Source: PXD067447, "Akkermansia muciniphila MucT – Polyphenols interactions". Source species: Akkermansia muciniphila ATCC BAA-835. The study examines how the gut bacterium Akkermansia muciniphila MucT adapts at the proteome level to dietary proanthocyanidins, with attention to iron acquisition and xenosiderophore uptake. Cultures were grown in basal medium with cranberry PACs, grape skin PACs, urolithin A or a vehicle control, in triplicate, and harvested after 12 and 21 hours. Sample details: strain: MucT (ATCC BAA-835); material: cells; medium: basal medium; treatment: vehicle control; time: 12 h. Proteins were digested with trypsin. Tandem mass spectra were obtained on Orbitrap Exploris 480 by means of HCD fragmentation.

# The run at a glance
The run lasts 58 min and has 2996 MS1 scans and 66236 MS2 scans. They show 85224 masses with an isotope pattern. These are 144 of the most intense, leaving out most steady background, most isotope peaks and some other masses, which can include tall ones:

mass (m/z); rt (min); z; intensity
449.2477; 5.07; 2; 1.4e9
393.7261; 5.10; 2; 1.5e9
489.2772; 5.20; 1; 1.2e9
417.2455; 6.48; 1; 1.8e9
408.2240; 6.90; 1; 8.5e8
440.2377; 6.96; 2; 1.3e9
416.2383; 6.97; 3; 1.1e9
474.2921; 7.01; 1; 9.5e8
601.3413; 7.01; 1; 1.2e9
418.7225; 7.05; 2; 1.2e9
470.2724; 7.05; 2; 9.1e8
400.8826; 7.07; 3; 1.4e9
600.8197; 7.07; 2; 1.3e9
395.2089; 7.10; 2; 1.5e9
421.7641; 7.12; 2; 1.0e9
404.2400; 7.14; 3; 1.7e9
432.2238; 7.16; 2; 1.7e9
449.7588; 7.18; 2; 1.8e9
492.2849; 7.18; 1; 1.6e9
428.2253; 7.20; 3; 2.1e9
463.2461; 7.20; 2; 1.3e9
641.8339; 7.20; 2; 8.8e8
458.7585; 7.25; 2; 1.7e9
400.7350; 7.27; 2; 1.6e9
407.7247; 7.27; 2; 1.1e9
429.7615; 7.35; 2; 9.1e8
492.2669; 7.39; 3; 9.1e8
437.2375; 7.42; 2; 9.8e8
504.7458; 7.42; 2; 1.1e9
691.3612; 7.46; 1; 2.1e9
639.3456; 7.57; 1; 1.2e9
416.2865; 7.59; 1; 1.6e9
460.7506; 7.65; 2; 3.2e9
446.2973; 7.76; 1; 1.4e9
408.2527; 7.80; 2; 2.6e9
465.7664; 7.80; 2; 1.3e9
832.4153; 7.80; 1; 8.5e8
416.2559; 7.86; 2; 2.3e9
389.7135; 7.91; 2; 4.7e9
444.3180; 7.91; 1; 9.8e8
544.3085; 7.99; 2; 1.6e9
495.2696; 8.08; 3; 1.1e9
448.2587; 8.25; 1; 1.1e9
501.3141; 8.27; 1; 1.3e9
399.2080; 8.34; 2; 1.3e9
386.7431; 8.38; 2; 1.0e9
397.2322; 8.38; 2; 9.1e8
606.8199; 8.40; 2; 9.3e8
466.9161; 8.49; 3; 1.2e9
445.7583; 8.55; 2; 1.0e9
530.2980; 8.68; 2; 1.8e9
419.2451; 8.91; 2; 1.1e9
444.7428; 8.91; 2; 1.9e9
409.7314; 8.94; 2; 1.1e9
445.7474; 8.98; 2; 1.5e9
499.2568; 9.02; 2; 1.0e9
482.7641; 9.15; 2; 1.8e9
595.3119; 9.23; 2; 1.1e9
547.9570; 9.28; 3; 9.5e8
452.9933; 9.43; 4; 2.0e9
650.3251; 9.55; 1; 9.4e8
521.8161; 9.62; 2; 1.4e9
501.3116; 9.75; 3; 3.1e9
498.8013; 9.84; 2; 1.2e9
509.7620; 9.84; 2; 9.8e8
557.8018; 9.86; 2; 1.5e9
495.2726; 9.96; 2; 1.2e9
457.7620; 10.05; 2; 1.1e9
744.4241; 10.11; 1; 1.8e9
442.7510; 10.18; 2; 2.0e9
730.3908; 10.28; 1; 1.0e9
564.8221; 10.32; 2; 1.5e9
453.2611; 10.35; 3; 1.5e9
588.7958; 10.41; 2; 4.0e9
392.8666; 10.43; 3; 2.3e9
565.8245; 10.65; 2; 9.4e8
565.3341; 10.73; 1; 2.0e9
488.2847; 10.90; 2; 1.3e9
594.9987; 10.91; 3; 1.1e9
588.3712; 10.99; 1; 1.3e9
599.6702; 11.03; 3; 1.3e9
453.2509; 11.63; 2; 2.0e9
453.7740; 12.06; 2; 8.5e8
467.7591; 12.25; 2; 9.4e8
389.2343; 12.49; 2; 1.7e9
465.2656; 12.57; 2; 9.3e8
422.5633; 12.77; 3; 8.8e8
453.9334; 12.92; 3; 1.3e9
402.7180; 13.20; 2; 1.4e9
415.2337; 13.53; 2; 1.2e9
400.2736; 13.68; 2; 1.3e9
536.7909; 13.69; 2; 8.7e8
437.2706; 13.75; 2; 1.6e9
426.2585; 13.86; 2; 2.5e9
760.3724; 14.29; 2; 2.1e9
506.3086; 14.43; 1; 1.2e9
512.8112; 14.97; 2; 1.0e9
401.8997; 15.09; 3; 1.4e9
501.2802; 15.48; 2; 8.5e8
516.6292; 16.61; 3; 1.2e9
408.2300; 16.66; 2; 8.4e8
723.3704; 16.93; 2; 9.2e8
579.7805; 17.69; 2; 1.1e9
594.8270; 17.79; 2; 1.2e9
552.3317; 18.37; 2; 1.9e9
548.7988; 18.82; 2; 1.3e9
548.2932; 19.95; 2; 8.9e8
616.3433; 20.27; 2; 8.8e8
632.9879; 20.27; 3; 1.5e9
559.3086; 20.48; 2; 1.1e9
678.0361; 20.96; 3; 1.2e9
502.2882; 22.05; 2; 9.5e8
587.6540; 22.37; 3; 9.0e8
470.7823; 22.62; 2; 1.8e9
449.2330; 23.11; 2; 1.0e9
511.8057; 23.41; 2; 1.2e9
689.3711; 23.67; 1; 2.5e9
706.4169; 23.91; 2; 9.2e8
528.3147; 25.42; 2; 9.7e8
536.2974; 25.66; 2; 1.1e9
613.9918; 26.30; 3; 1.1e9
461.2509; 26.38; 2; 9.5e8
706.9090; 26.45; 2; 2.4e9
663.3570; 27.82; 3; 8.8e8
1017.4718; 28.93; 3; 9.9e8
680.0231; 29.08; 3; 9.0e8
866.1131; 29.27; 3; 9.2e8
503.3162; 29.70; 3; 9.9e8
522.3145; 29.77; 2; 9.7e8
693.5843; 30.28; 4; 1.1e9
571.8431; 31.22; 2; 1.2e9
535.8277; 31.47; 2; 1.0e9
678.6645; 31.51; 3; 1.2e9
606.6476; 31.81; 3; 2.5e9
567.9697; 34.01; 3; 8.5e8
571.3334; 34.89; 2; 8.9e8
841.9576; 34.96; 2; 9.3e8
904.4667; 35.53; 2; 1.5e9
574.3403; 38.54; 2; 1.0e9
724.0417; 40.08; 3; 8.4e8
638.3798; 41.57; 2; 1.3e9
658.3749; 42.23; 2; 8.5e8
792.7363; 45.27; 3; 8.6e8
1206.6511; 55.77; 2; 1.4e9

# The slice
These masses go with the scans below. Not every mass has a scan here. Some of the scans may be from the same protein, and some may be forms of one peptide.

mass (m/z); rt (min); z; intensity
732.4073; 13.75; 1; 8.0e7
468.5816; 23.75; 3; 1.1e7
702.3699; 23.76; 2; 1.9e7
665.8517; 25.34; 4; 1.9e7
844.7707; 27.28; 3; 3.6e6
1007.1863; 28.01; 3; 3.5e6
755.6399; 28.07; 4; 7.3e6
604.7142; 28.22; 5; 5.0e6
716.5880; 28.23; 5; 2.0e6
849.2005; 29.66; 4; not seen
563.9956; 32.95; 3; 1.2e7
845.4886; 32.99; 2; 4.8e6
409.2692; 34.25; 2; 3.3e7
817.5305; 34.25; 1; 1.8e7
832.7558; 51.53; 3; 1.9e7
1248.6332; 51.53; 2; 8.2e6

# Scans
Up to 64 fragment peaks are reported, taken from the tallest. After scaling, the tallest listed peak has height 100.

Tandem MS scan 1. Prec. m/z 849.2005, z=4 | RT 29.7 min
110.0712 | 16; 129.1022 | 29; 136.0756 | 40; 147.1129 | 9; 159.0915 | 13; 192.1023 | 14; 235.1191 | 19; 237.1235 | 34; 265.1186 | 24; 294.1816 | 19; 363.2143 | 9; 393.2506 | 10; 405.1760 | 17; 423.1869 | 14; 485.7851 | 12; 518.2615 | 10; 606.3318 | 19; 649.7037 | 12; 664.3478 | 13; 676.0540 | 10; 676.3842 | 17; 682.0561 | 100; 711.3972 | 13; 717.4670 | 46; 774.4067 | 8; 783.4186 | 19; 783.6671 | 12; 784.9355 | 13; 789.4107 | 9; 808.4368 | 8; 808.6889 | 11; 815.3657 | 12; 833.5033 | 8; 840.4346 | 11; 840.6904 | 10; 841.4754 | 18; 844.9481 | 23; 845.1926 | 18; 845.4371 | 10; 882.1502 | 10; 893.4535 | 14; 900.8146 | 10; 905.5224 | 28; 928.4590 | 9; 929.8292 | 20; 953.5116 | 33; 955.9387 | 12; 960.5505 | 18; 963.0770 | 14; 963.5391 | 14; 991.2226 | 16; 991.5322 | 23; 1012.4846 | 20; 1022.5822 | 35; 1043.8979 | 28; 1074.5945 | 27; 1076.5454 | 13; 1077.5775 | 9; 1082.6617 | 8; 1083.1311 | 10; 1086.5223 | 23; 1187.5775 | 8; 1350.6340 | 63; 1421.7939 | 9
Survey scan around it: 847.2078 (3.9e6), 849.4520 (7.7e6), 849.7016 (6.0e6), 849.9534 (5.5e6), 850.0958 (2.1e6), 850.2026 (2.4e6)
Interpretation: YTGTIASGHYAIDPHKIFPIHNGADPVKVFK [99%]
From: starch synthase (Amuc_1869, B2UN72)
Fragment ions: immonium H at 110.0712, y1-H2O at 129.1022, immonium Y at 136.0756, y1 at 147.1129, PH internal at 235.1191, a2 at 237.1235, b2 at 265.1186, y2 at 294.1816, PHK internal at 363.2143, y3 at 393.2506, b4-H2O at 405.1760, b4 at 423.1869, b5-H2O at 518.2615, y11²⁺ at 606.3318, y17³⁺ at 649.7037, y18³⁺ at 682.0561, y13²⁺ at 711.3972, y6 at 717.4670, y14²⁺ at 784.9355, y30⁴⁺ at 808.4368, y30⁴⁺ isotope at 808.6889, y15²⁺ at 841.4754, precursor-NH3⁴⁺ at 844.9481, precursor-NH3⁴⁺ isotope at 845.1926, precursor-NH3⁴⁺ 2nd isotope at 845.4371, y24³⁺ at 900.8146, y16²⁺ at 905.5224, y25³⁺ at 929.8292, y26³⁺ at 953.5116, y9 at 960.5505, y18²⁺ at 1022.5822, y29³⁺ at 1043.8979, y10 at 1074.5945, y30³⁺ at 1077.5775, b13 at 1350.6340, y13 at 1421.7939

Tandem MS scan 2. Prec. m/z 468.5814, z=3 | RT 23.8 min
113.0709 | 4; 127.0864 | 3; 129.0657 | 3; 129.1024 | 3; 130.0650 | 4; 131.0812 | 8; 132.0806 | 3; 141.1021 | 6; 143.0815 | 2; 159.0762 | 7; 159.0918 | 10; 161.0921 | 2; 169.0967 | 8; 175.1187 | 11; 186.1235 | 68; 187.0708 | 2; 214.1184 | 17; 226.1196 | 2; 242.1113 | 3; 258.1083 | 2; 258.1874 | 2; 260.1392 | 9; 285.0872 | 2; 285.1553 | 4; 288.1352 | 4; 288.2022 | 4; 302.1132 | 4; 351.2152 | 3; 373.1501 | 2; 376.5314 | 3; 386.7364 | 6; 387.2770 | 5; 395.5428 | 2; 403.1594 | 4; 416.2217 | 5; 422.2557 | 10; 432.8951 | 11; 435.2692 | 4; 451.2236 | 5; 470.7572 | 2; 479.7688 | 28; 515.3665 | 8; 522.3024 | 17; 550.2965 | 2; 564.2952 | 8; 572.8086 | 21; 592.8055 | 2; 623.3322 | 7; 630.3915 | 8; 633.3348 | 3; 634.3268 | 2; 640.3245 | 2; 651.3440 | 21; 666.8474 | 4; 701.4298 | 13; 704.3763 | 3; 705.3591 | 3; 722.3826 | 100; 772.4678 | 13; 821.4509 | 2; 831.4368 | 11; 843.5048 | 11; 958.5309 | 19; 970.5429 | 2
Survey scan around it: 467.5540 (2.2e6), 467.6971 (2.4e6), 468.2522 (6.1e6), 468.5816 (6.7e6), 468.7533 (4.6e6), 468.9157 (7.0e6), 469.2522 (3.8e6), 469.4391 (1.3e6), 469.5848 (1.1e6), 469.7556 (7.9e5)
Interpretation: ASTWDAAADKVIR [99%]
From: starch synthase (Amuc_1869, B2UN72)
Fragment ions: a2 at 131.0812, b2 at 159.0762, immonium W at 159.0918, y1 at 175.1187, b3-H2O at 242.1113, DAA internal at 258.1083, y4²⁺ at 258.1874, y2 at 288.2022, y6²⁺ at 351.2152, WDA internal at 373.1501, y7²⁺ at 386.7364, TWD internal at 403.1594, y8²⁺ at 422.2557, y9²⁺ at 479.7688, y4 at 515.3665, y10-NH3²⁺ at 564.2952, y10²⁺ at 572.8086, y11²⁺ at 623.3322, y5 at 630.3915, y12²⁺ at 666.8474, y6 at 701.4298, y7 at 772.4678, y8 at 843.5048, y9 at 958.5309
Further peaks fit a co-eluting peptide: NVAESFIR, charge 2, m/z 468.25; its peaks: b2 at 214.1184, b3 at 285.1553, y3 at 435.2692, y4 at 522.3024, y5 at 651.3440, y6 at 722.3826, y7 at 821.4509

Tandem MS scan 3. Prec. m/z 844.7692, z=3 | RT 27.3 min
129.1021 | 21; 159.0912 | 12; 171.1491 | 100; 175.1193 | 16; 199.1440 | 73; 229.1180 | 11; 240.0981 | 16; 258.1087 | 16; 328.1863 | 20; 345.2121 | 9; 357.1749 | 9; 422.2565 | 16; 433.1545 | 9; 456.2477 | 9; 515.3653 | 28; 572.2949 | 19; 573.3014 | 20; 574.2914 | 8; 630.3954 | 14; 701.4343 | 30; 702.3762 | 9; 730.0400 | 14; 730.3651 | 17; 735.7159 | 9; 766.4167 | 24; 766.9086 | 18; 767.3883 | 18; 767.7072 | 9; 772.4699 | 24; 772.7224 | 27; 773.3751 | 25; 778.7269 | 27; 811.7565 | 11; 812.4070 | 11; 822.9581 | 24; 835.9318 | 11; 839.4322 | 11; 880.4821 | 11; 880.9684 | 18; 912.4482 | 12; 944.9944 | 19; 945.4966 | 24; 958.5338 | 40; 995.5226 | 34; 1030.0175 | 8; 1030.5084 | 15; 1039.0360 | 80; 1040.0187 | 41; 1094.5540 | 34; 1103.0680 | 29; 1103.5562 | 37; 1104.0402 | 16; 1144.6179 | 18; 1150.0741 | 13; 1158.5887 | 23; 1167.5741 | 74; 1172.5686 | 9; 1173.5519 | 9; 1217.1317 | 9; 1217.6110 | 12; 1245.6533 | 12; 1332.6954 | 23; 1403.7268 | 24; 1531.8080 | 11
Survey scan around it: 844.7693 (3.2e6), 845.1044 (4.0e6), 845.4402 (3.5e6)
Against scan 2, the neutral mass is about 1128.56 Da heavier. Recurring here: scan 2's y1, y4, y5, y6, y7, y8²⁺ and y9.
Interpretation: VVEQSTEDIKASTWDAAADKVIR [99%]
From: starch synthase (Amuc_1869, B2UN72)
Fragment ions: immonium W at 159.0912, a2 at 171.1491, y1 at 175.1193, b2 at 199.1440, VE internal at 229.1180, EQ-H2O internal at 240.0981, EQ internal at 258.1087, b3 at 328.1863, VEQ internal at 357.1749, y8²⁺ at 422.2565, STED internal at 433.1545, b4 at 456.2477, y4 at 515.3653, y5 at 630.3954, y6 at 701.4343, y13²⁺ at 702.3762, y20³⁺ at 735.7159, y14²⁺ at 766.4167, y7 at 772.4699, b7 at 773.3751, y21³⁺ at 778.7269, y15²⁺ at 822.9581, y16²⁺ at 880.4821, y17²⁺ at 944.9944, y17²⁺ isotope at 945.4966, y9 at 958.5338, y18²⁺ at 995.5226, y19-H2O²⁺ at 1030.0175, y19-NH3²⁺ at 1030.5084, y19²⁺ at 1039.0360, y20-NH3²⁺ at 1094.5540, y20²⁺ at 1103.0680, y10 at 1144.6179, y21-H2O²⁺ at 1158.5887, y21²⁺ at 1167.5741, y22²⁺ at 1217.1317, y11 at 1245.6533, y12 at 1332.6954, y13 at 1403.7268, y14 at 1531.8080

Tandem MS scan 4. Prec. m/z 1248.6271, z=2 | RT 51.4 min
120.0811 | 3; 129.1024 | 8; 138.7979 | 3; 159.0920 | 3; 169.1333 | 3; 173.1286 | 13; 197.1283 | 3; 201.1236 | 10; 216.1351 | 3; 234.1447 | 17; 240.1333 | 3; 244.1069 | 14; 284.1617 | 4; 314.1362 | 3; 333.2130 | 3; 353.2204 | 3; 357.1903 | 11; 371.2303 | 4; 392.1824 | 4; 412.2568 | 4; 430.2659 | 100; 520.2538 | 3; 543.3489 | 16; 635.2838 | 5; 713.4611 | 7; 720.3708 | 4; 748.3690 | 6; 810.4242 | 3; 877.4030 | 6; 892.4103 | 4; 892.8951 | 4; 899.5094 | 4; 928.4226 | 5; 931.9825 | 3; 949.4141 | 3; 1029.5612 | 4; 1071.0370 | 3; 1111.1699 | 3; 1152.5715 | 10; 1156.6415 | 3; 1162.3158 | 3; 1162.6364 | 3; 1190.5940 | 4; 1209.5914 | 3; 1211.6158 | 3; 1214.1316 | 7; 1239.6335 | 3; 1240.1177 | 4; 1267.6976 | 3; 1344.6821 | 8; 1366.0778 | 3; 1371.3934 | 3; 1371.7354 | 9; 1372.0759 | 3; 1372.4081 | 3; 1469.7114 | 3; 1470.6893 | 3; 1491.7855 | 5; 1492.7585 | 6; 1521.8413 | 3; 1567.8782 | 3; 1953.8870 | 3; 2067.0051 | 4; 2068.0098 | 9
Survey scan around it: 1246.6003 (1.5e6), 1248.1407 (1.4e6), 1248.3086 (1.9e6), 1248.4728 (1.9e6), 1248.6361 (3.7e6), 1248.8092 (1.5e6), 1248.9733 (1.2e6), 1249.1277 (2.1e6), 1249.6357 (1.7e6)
Interpretation: GWIYDIEKFGMEQADAVIPVSK [99%]
From: starch synthase (Amuc_1869, B2UN72)
Fragment ions: immonium F at 120.0811, y1-H2O at 129.1024, immonium W at 159.0920, PV-CO internal at 169.1333, PV internal at 197.1283, y2-H2O at 216.1351, y2 at 234.1447, b2 at 244.1069, PVS internal at 284.1617, y3 at 333.2130, IEK-H2O internal at 353.2204, b3 at 357.1903, IEK internal at 371.2303, IYD internal at 392.1824, y4-H2O at 412.2568, y4 at 430.2659, b4 at 520.2538, y5 at 543.3489, b5 at 635.2838, y7 at 713.4611, a6 at 720.3708, b6 at 748.3690, y15²⁺ at 810.4242, b7 at 877.4030, b15²⁺ at 892.4103, y9 at 899.5094, b9 at 1152.5715, y11 at 1156.6415, b10 at 1209.5914, y21-NH3²⁺ at 1211.6158, precursor-H2O²⁺ at 1239.6335, precursor-NH3²⁺ at 1240.1177, y13 at 1344.6821, b17 at 1953.8870, b18 at 2067.0051, b18 isotope at 2068.0098

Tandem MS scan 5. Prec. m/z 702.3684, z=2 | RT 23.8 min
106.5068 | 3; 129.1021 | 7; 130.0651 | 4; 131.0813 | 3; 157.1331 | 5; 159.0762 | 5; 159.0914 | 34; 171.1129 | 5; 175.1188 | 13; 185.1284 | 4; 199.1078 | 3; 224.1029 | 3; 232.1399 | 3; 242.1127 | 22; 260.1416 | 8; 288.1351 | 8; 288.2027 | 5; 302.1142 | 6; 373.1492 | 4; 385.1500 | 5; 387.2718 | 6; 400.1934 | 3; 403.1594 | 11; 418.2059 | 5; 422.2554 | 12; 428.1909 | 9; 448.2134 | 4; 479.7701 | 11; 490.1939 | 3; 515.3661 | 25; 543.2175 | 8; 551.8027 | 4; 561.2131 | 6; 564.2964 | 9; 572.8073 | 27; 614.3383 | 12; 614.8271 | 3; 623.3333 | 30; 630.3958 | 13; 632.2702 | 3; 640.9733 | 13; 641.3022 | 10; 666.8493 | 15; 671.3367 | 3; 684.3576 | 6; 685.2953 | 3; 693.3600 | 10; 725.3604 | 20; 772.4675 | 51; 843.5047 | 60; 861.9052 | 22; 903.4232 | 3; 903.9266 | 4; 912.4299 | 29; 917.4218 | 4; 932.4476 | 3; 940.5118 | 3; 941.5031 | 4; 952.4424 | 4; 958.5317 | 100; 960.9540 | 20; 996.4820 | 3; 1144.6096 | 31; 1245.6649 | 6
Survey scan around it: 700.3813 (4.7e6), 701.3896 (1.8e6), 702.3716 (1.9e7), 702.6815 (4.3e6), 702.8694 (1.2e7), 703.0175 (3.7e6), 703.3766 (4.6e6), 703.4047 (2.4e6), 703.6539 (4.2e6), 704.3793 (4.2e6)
Same neutral mass as scan 2, in a different charge state and at about the same time. The peaks in common include scan 2's y7, y8, y8²⁺, y9, y9²⁺, y10²⁺, y11²⁺ and y12²⁺.
Interpretation: ASTWDAAADKVIR [99%]
From: starch synthase (Amuc_1869, B2UN72)
Fragment ions: a2 at 131.0813, b2 at 159.0762, immonium W at 159.0914, y1 at 175.1188, b3-H2O at 242.1127, TW-CO internal at 260.1416, TW internal at 288.1351, y2 at 288.2027, WD internal at 302.1142, WDA internal at 373.1492, TWD-H2O internal at 385.1500, y3 at 387.2718, TWD internal at 403.1594, y8²⁺ at 422.2554, b4-H2O at 428.1909, y9²⁺ at 479.7701, STWD internal at 490.1939, y4 at 515.3661, b5-H2O at 543.2175, y10-NH3²⁺ at 564.2964, y10²⁺ at 572.8073, y11²⁺ at 623.3333, y5 at 630.3958, b6 at 632.2702, y12²⁺ at 666.8493, b7-H2O at 685.2953, precursor-H2O²⁺ at 693.3600, y7 at 772.4675, y8 at 843.5047, y9-NH3 at 941.5031, y9 at 958.5317, y10 at 1144.6096, y11 at 1245.6649

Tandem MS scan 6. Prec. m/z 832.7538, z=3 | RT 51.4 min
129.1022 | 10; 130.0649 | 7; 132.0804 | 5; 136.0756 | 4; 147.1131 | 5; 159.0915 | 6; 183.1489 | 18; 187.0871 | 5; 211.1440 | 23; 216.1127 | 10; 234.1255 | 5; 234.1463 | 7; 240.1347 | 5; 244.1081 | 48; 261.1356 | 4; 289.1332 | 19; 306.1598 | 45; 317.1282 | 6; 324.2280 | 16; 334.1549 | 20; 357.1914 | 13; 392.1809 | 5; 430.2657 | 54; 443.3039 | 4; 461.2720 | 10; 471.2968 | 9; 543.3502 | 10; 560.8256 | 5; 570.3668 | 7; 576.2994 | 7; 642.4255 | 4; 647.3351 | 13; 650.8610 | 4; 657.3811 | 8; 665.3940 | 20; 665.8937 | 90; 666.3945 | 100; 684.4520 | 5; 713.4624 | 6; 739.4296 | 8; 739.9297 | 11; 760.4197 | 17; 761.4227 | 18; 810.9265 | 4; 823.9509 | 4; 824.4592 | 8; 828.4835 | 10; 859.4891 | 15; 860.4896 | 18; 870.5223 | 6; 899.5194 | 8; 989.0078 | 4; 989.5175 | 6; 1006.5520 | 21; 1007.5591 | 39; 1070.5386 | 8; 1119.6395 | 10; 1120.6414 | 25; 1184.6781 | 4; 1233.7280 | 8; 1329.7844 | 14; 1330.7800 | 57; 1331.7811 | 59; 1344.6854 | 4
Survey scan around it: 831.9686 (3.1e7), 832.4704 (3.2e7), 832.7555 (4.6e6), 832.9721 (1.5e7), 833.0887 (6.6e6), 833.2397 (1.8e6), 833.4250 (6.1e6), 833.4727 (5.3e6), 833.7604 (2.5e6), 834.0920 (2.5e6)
Same neutral mass as scan 4, in a different charge state and at about the same time. Recurring here: that scan's b2, b3, y2, y4, y5, y7, y9 and y13.
Interpretation: GWIYDIEKFGMEQADAVIPVSK [99%]
From: starch synthase (Amuc_1869, B2UN72)
Fragment ions: y1-H2O at 129.1022, immonium Y at 136.0756, y1 at 147.1131, immonium W at 159.0915, a2 at 216.1127, y2 at 234.1463, b2 at 244.1081, b3 at 357.1914, y4 at 430.2657, y5 at 543.3502, y6 at 642.4255, y7 at 713.4624, y8 at 828.4835, y9 at 899.5194, y18²⁺ at 989.0078, y18²⁺ isotope at 989.5175, y19²⁺ at 1070.5386, y13 at 1344.6854
Further peaks fit a co-eluting peptide: WFPLLFVLADGKEK, charge 2, m/z 831.97; its peaks: b2 at 334.1549, y4 at 461.2720, y5 at 576.2994, y6 at 647.3351, b5 at 657.3811, y7 at 760.4197, y8 at 859.4891, y9 at 1006.5520, y10 at 1119.6395, y12 at 1329.7844

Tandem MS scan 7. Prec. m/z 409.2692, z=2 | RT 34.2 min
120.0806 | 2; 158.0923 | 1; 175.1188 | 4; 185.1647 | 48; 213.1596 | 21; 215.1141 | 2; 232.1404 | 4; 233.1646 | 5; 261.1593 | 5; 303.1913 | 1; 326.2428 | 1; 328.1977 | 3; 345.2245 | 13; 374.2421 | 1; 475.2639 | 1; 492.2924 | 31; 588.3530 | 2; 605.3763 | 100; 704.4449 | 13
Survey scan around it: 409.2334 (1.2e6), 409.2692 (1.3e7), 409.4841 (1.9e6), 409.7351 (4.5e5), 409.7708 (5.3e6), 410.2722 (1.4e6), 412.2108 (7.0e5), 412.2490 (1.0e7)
Interpretation: LVLFLGR [99%]
From: starch synthase (Amuc_1869, B2UN72)
Fragment ions: immonium F at 120.0806, y1-NH3 at 158.0923, y1 at 175.1188, a2 at 185.1647, b2 at 213.1596, y2-NH3 at 215.1141, y2 at 232.1404, LF-CO internal at 233.1646, LF internal at 261.1593, y5²⁺ at 303.1913, b3 at 326.2428, y3-NH3 at 328.1977, y3 at 345.2245, LFL internal at 374.2421, y4-NH3 at 475.2639, y4 at 492.2924, y5-NH3 at 588.3530, y5 at 605.3763, y6 at 704.4449

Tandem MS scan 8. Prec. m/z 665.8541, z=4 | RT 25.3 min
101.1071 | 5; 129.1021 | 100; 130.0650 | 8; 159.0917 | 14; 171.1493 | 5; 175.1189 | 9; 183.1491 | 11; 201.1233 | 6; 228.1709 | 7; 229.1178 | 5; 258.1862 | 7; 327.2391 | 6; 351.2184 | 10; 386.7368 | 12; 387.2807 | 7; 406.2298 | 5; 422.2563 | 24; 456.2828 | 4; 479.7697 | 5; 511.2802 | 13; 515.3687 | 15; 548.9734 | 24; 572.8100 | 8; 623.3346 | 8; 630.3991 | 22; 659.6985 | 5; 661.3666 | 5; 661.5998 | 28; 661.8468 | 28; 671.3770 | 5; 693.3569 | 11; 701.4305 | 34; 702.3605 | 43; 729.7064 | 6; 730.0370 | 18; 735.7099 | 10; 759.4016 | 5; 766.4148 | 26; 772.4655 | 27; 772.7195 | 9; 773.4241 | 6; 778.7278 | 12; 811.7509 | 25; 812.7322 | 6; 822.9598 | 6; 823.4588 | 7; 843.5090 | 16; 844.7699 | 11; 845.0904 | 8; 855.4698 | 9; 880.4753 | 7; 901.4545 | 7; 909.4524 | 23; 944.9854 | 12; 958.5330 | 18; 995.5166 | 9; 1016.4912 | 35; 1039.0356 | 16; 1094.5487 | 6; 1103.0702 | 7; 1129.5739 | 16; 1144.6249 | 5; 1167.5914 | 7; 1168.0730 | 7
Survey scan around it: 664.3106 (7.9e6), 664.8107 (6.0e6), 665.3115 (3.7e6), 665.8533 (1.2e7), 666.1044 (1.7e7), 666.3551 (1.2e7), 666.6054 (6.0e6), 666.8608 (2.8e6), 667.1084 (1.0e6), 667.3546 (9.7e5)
Against scan 3, this peptide measures about 128.10 Da heavier. The peaks in common include that scan's y15²⁺, y16²⁺, y18²⁺, y19²⁺, y20²⁺, y20³⁺, y21²⁺ and y21³⁺. Moved by the same mass: scan 3's b2 to 327.2391 (b3 here), b3 to 456.2828 (b4 here).
Interpretation: KVVEQSTEDIKASTWDAAADKVIR [99%]
From: starch synthase (Amuc_1869, B2UN72)
Fragment ions: a1 at 101.1071, immonium W at 159.0917, y1 at 175.1189, VE-CO internal at 201.1233, b2 at 228.1709, VE internal at 229.1178, y4²⁺ at 258.1862, b3 at 327.2391, y6²⁺ at 351.2184, y7²⁺ at 386.7368, y8²⁺ at 422.2563, b4 at 456.2828, y9²⁺ at 479.7697, y14³⁺ at 511.2802, y4 at 515.3687, y15³⁺ at 548.9734, y10²⁺ at 572.8100, y11²⁺ at 623.3346, y5 at 630.3991, precursor-NH3⁴⁺ at 661.5998, precursor-NH3⁴⁺ isotope at 661.8468, b6 at 671.3770, y13-H2O²⁺ at 693.3569, y6 at 701.4305, y13²⁺ at 702.3605, y20³⁺ at 735.7099, y14²⁺ at 766.4148, y7 at 772.4655, y21³⁺ at 778.7278, y22³⁺ at 811.7509, y15²⁺ at 822.9598, y15²⁺ isotope at 823.4588, y8 at 843.5090, y23³⁺ at 844.7699, y16²⁺ at 880.4753, b8 at 901.4545, b16²⁺ at 909.4524, y9 at 958.5330, y18²⁺ at 995.5166, b9 at 1016.4912, y19²⁺ at 1039.0356, y20-NH3²⁺ at 1094.5487, y20²⁺ at 1103.0702, b10 at 1129.5739, y10 at 1144.6249, y21²⁺ at 1167.5914

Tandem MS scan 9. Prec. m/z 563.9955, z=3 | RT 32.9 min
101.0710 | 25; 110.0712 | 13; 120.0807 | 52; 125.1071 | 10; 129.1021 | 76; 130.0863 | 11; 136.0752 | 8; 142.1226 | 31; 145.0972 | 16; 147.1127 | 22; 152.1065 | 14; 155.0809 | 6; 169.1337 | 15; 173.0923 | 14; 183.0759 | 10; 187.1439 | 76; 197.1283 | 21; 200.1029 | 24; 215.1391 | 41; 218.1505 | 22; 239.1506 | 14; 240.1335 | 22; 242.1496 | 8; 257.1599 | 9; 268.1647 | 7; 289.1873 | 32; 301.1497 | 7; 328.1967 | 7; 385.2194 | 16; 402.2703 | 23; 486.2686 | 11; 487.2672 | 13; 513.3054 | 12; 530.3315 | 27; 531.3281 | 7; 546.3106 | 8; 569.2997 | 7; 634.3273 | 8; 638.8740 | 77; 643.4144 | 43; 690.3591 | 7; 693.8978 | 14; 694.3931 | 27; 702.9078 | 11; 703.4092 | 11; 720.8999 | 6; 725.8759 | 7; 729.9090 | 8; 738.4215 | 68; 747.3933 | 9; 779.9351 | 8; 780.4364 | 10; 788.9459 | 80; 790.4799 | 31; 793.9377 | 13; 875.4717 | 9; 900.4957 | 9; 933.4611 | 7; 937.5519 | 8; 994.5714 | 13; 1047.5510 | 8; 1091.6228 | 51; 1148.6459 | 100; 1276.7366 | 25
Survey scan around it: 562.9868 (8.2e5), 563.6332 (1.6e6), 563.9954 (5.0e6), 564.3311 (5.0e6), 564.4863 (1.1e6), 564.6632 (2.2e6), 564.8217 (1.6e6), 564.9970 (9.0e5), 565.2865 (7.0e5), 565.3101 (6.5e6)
Interpretation: LTAQKGPGFFLQIAAK [99%]
From: starch synthase (Amuc_1869, B2UN72)
Fragment ions: immonium Q at 101.0710, immonium F at 120.0807, y1-H2O at 129.1021, y1-NH3 at 130.0863, y3²⁺ at 145.0972, y1 at 147.1127, GP internal at 155.0809, TA internal at 173.0923, a2 at 187.1439, b2-H2O at 197.1283, AQ internal at 200.1029, b2 at 215.1391, y2 at 218.1505, LQ internal at 242.1496, QK internal at 257.1599, b3-H2O at 268.1647, y3 at 289.1873, TAQ internal at 301.1497, AQK internal at 328.1967, AQKG internal at 385.2194, y4 at 402.2703, y5-NH3 at 513.3054, y5 at 530.3315, y10²⁺ at 546.3106, y12²⁺ at 638.8740, y6 at 643.4144, PGFFLQ internal at 690.3591, y13-NH3²⁺ at 694.3931, y13²⁺ at 702.9078, y13²⁺ isotope at 703.4092, y14-NH3²⁺ at 729.9090, y14²⁺ at 738.4215, y15-H2O²⁺ at 779.9351, y15-NH3²⁺ at 780.4364, y15²⁺ at 788.9459, y7 at 790.4799, b9 at 900.4957, y8 at 937.5519, y9 at 994.5714, b10 at 1047.5510, y10 at 1091.6228, y11 at 1148.6459, y12 at 1276.7366

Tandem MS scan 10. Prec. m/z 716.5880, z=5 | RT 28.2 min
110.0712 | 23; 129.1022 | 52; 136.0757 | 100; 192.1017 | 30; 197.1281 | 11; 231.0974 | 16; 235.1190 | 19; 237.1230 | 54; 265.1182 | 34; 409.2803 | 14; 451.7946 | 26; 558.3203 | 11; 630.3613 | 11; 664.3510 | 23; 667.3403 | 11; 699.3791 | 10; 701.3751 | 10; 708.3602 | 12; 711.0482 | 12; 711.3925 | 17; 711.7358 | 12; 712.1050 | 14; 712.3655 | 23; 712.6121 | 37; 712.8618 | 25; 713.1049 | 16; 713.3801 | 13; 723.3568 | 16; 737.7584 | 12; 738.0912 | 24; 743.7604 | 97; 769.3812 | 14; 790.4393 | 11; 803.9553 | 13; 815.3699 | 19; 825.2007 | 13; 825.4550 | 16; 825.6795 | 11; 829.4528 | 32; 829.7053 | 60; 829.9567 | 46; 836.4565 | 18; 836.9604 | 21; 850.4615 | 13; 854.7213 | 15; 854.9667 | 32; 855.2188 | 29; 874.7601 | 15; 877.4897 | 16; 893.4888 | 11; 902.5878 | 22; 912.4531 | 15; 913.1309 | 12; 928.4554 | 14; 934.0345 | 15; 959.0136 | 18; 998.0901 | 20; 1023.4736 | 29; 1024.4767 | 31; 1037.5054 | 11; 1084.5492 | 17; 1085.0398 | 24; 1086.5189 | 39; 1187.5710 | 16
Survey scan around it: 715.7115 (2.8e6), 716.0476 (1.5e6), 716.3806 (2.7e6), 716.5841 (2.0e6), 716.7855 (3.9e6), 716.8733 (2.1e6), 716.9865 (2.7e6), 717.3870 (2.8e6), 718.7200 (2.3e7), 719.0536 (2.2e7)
Compared with scan 1, this peptide measures about 185.13 Da heavier. Shared peaks include scan 1's b2. Shifted by that mass, divided by the ion's charge: scan 1's y6 to 902.5878 (y8 here), y13²⁺ to 803.9553 (y15²⁺ here), y14²⁺ to 877.4897 (y16²⁺ here), y15²⁺ to 934.0345 (y17²⁺ here), y16²⁺ to 998.0901 (y18²⁺ here).
Interpretation: YTGTIASGHYAIDPHKIFPIHNGADPVKVFKGK [90%]
From: starch synthase (Amuc_1869, B2UN72)
Fragment ions: immonium H at 110.0712, y1-H2O at 129.1022, immonium Y at 136.0757, a2 at 237.1230, b2 at 265.1182, y8²⁺ at 451.7946, y12²⁺ at 630.3613, y20³⁺ at 743.7604, y15²⁺ at 803.9553, y16²⁺ at 877.4897, y8 at 902.5878, y17²⁺ at 934.0345, y18²⁺ at 998.0901

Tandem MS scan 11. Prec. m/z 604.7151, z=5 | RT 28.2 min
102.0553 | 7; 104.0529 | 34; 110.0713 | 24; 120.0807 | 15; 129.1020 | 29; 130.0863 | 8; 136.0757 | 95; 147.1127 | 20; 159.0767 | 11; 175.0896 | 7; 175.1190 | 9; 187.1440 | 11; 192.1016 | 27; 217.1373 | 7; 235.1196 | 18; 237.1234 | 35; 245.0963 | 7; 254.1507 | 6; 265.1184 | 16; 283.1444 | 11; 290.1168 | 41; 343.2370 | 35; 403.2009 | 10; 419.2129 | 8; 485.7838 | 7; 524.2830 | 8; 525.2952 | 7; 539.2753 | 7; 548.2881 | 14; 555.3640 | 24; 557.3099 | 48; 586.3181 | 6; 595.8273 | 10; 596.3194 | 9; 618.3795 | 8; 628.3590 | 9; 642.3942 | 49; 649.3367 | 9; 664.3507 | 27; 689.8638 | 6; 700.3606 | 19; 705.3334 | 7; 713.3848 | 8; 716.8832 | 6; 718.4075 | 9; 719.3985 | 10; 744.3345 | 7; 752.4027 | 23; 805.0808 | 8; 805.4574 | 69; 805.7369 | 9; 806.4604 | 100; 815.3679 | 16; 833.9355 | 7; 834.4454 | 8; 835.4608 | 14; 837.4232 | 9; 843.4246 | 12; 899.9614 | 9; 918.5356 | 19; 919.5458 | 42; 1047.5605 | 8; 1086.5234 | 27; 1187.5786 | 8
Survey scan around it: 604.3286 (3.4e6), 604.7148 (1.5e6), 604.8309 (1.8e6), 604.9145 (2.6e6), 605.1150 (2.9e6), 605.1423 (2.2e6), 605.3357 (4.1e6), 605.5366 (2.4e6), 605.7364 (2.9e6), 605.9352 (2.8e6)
Compared with scan 1, this peptide measures about 374.23 Da lighter. Recurring here: that scan's b2 and y1. Moved by the same mass, divided by the ion's charge: scan 1's y6 to 343.2370 (y3 here), y9 to 586.3181 (y6 here), y10 to 700.3606 (y7 here), y11²⁺ to 419.2129 (y8²⁺ here), y13 to 1047.5605 (y10 here).
Interpretation: YTGTIASGHYAIDPHKIFPIHNGADPVK [90%]
From: starch synthase (Amuc_1869, B2UN72)
Fragment ions: immonium H at 110.0713, immonium F at 120.0807, y1-H2O at 129.1020, y1-NH3 at 130.0863, immonium Y at 136.0757, y1 at 147.1127, a2 at 237.1234, b2 at 265.1184, y3 at 343.2370, y8²⁺ at 419.2129, y10²⁺ at 524.2830, y15³⁺ at 557.3099, y6 at 586.3181, y7 at 700.3606, y13²⁺ at 718.4075, y22³⁺ at 805.0808, y15²⁺ at 835.4608, y8 at 837.4232, y10 at 1047.5605
Further peaks fit a co-eluting peptide: TGMLYSPAIVR, charge 2, m/z 604.33; its peaks: b2 at 159.0767, y1 at 175.1190, b3 at 290.1168, b4 at 403.2009, y5 at 555.3640, y6 at 642.3942, y7 at 805.4574, y8 at 918.5356

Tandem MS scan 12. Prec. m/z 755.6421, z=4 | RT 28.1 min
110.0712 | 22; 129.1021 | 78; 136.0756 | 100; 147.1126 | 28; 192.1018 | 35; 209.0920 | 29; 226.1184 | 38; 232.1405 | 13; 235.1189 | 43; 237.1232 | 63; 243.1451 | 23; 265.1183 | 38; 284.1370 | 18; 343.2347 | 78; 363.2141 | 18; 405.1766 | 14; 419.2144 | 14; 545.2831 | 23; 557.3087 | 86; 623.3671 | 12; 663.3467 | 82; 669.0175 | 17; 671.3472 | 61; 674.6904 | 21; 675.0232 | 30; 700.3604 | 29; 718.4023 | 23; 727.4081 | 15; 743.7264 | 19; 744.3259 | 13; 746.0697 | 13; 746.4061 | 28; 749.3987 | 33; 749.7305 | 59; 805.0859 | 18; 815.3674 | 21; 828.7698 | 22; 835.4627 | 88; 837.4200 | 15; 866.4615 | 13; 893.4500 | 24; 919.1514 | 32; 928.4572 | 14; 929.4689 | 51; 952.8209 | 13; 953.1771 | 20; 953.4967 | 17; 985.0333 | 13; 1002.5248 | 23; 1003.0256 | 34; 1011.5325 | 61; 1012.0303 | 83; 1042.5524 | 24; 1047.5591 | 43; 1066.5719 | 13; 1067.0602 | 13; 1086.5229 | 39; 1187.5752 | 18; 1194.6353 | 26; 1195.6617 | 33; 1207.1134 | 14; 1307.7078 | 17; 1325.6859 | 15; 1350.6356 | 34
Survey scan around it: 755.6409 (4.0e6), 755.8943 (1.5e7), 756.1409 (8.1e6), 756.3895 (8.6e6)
Same neutral mass as scan 11, in a different charge state and at about the same time. Shared peaks include that scan's y7, y8, y8²⁺, y10, y13²⁺, y15²⁺, y15³⁺ and y22³⁺.
Interpretation: YTGTIASGHYAIDPHKIFPIHNGADPVK [99%]
From: starch synthase (Amuc_1869, B2UN72)
Fragment ions: immonium H at 110.0712, y1-H2O at 129.1021, immonium Y at 136.0756, y1 at 147.1126, PH internal at 235.1189, a2 at 237.1232, b2 at 265.1183, y3 at 343.2347, PHK internal at 363.2141, b4-H2O at 405.1766, y8²⁺ at 419.2144, y15³⁺ at 557.3087, PHKIF internal at 623.3671, y7 at 700.3604, y13²⁺ at 718.4023, y22³⁺ at 805.0859, y23³⁺ at 828.7698, y15²⁺ at 835.4627, y8 at 837.4200, y24³⁺ at 866.4615, y26³⁺ at 919.1514, y27³⁺ at 952.8209, y18²⁺ at 985.0333, y10 at 1047.5591, y19²⁺ at 1066.5719, y11 at 1194.6353, y22²⁺ at 1207.1134, y12 at 1307.7078, b13 at 1350.6356
Further peaks fit a co-eluting peptide: GKPWISDGIPIDGR, charge 2, m/z 755.91; its peaks: y2 at 232.1405, y7 at 727.4081, y9 at 929.4689, y10 at 1042.5524, y12 at 1325.6859

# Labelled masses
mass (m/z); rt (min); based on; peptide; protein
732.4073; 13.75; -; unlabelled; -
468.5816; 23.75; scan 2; ASTWDAAADKVIR; starch synthase (B2UN72)
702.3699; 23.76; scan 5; ASTWDAAADKVIR; starch synthase (B2UN72)
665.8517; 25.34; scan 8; KVVEQSTEDIKASTWDAAADKVIR; starch synthase (B2UN72)
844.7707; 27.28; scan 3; VVEQSTEDIKASTWDAAADKVIR; starch synthase (B2UN72)
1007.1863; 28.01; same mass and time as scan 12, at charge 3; YTGTIASGHYAIDPHKIFPIHNGADPVK; starch synthase (B2UN72)
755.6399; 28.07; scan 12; YTGTIASGHYAIDPHKIFPIHNGADPVK; starch synthase (B2UN72)
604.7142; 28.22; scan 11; YTGTIASGHYAIDPHKIFPIHNGADPVK; starch synthase (B2UN72)
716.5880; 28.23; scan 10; YTGTIASGHYAIDPHKIFPIHNGADPVKVFKGK; starch synthase (B2UN72)
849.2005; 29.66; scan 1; YTGTIASGHYAIDPHKIFPIHNGADPVKVFK; starch synthase (B2UN72)
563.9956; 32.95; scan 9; LTAQKGPGFFLQIAAK; starch synthase (B2UN72)
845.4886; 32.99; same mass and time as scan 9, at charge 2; LTAQKGPGFFLQIAAK; starch synthase (B2UN72)
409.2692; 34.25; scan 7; LVLFLGR; starch synthase (B2UN72)
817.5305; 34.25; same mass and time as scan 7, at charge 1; LVLFLGR; starch synthase (B2UN72)
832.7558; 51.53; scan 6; GWIYDIEKFGMEQADAVIPVSK; starch synthase (B2UN72)
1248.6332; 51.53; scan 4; GWIYDIEKFGMEQADAVIPVSK; starch synthase (B2UN72)

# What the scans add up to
- Scans 1, 2, 3, 4, 5, 6, 7, 8, 9, 10, 11 and 12: 9 peptides of starch synthase (Amuc_1869, B2UN72). These scans cover residues 197-251, 258-280 and 401-424 of its 432 residues.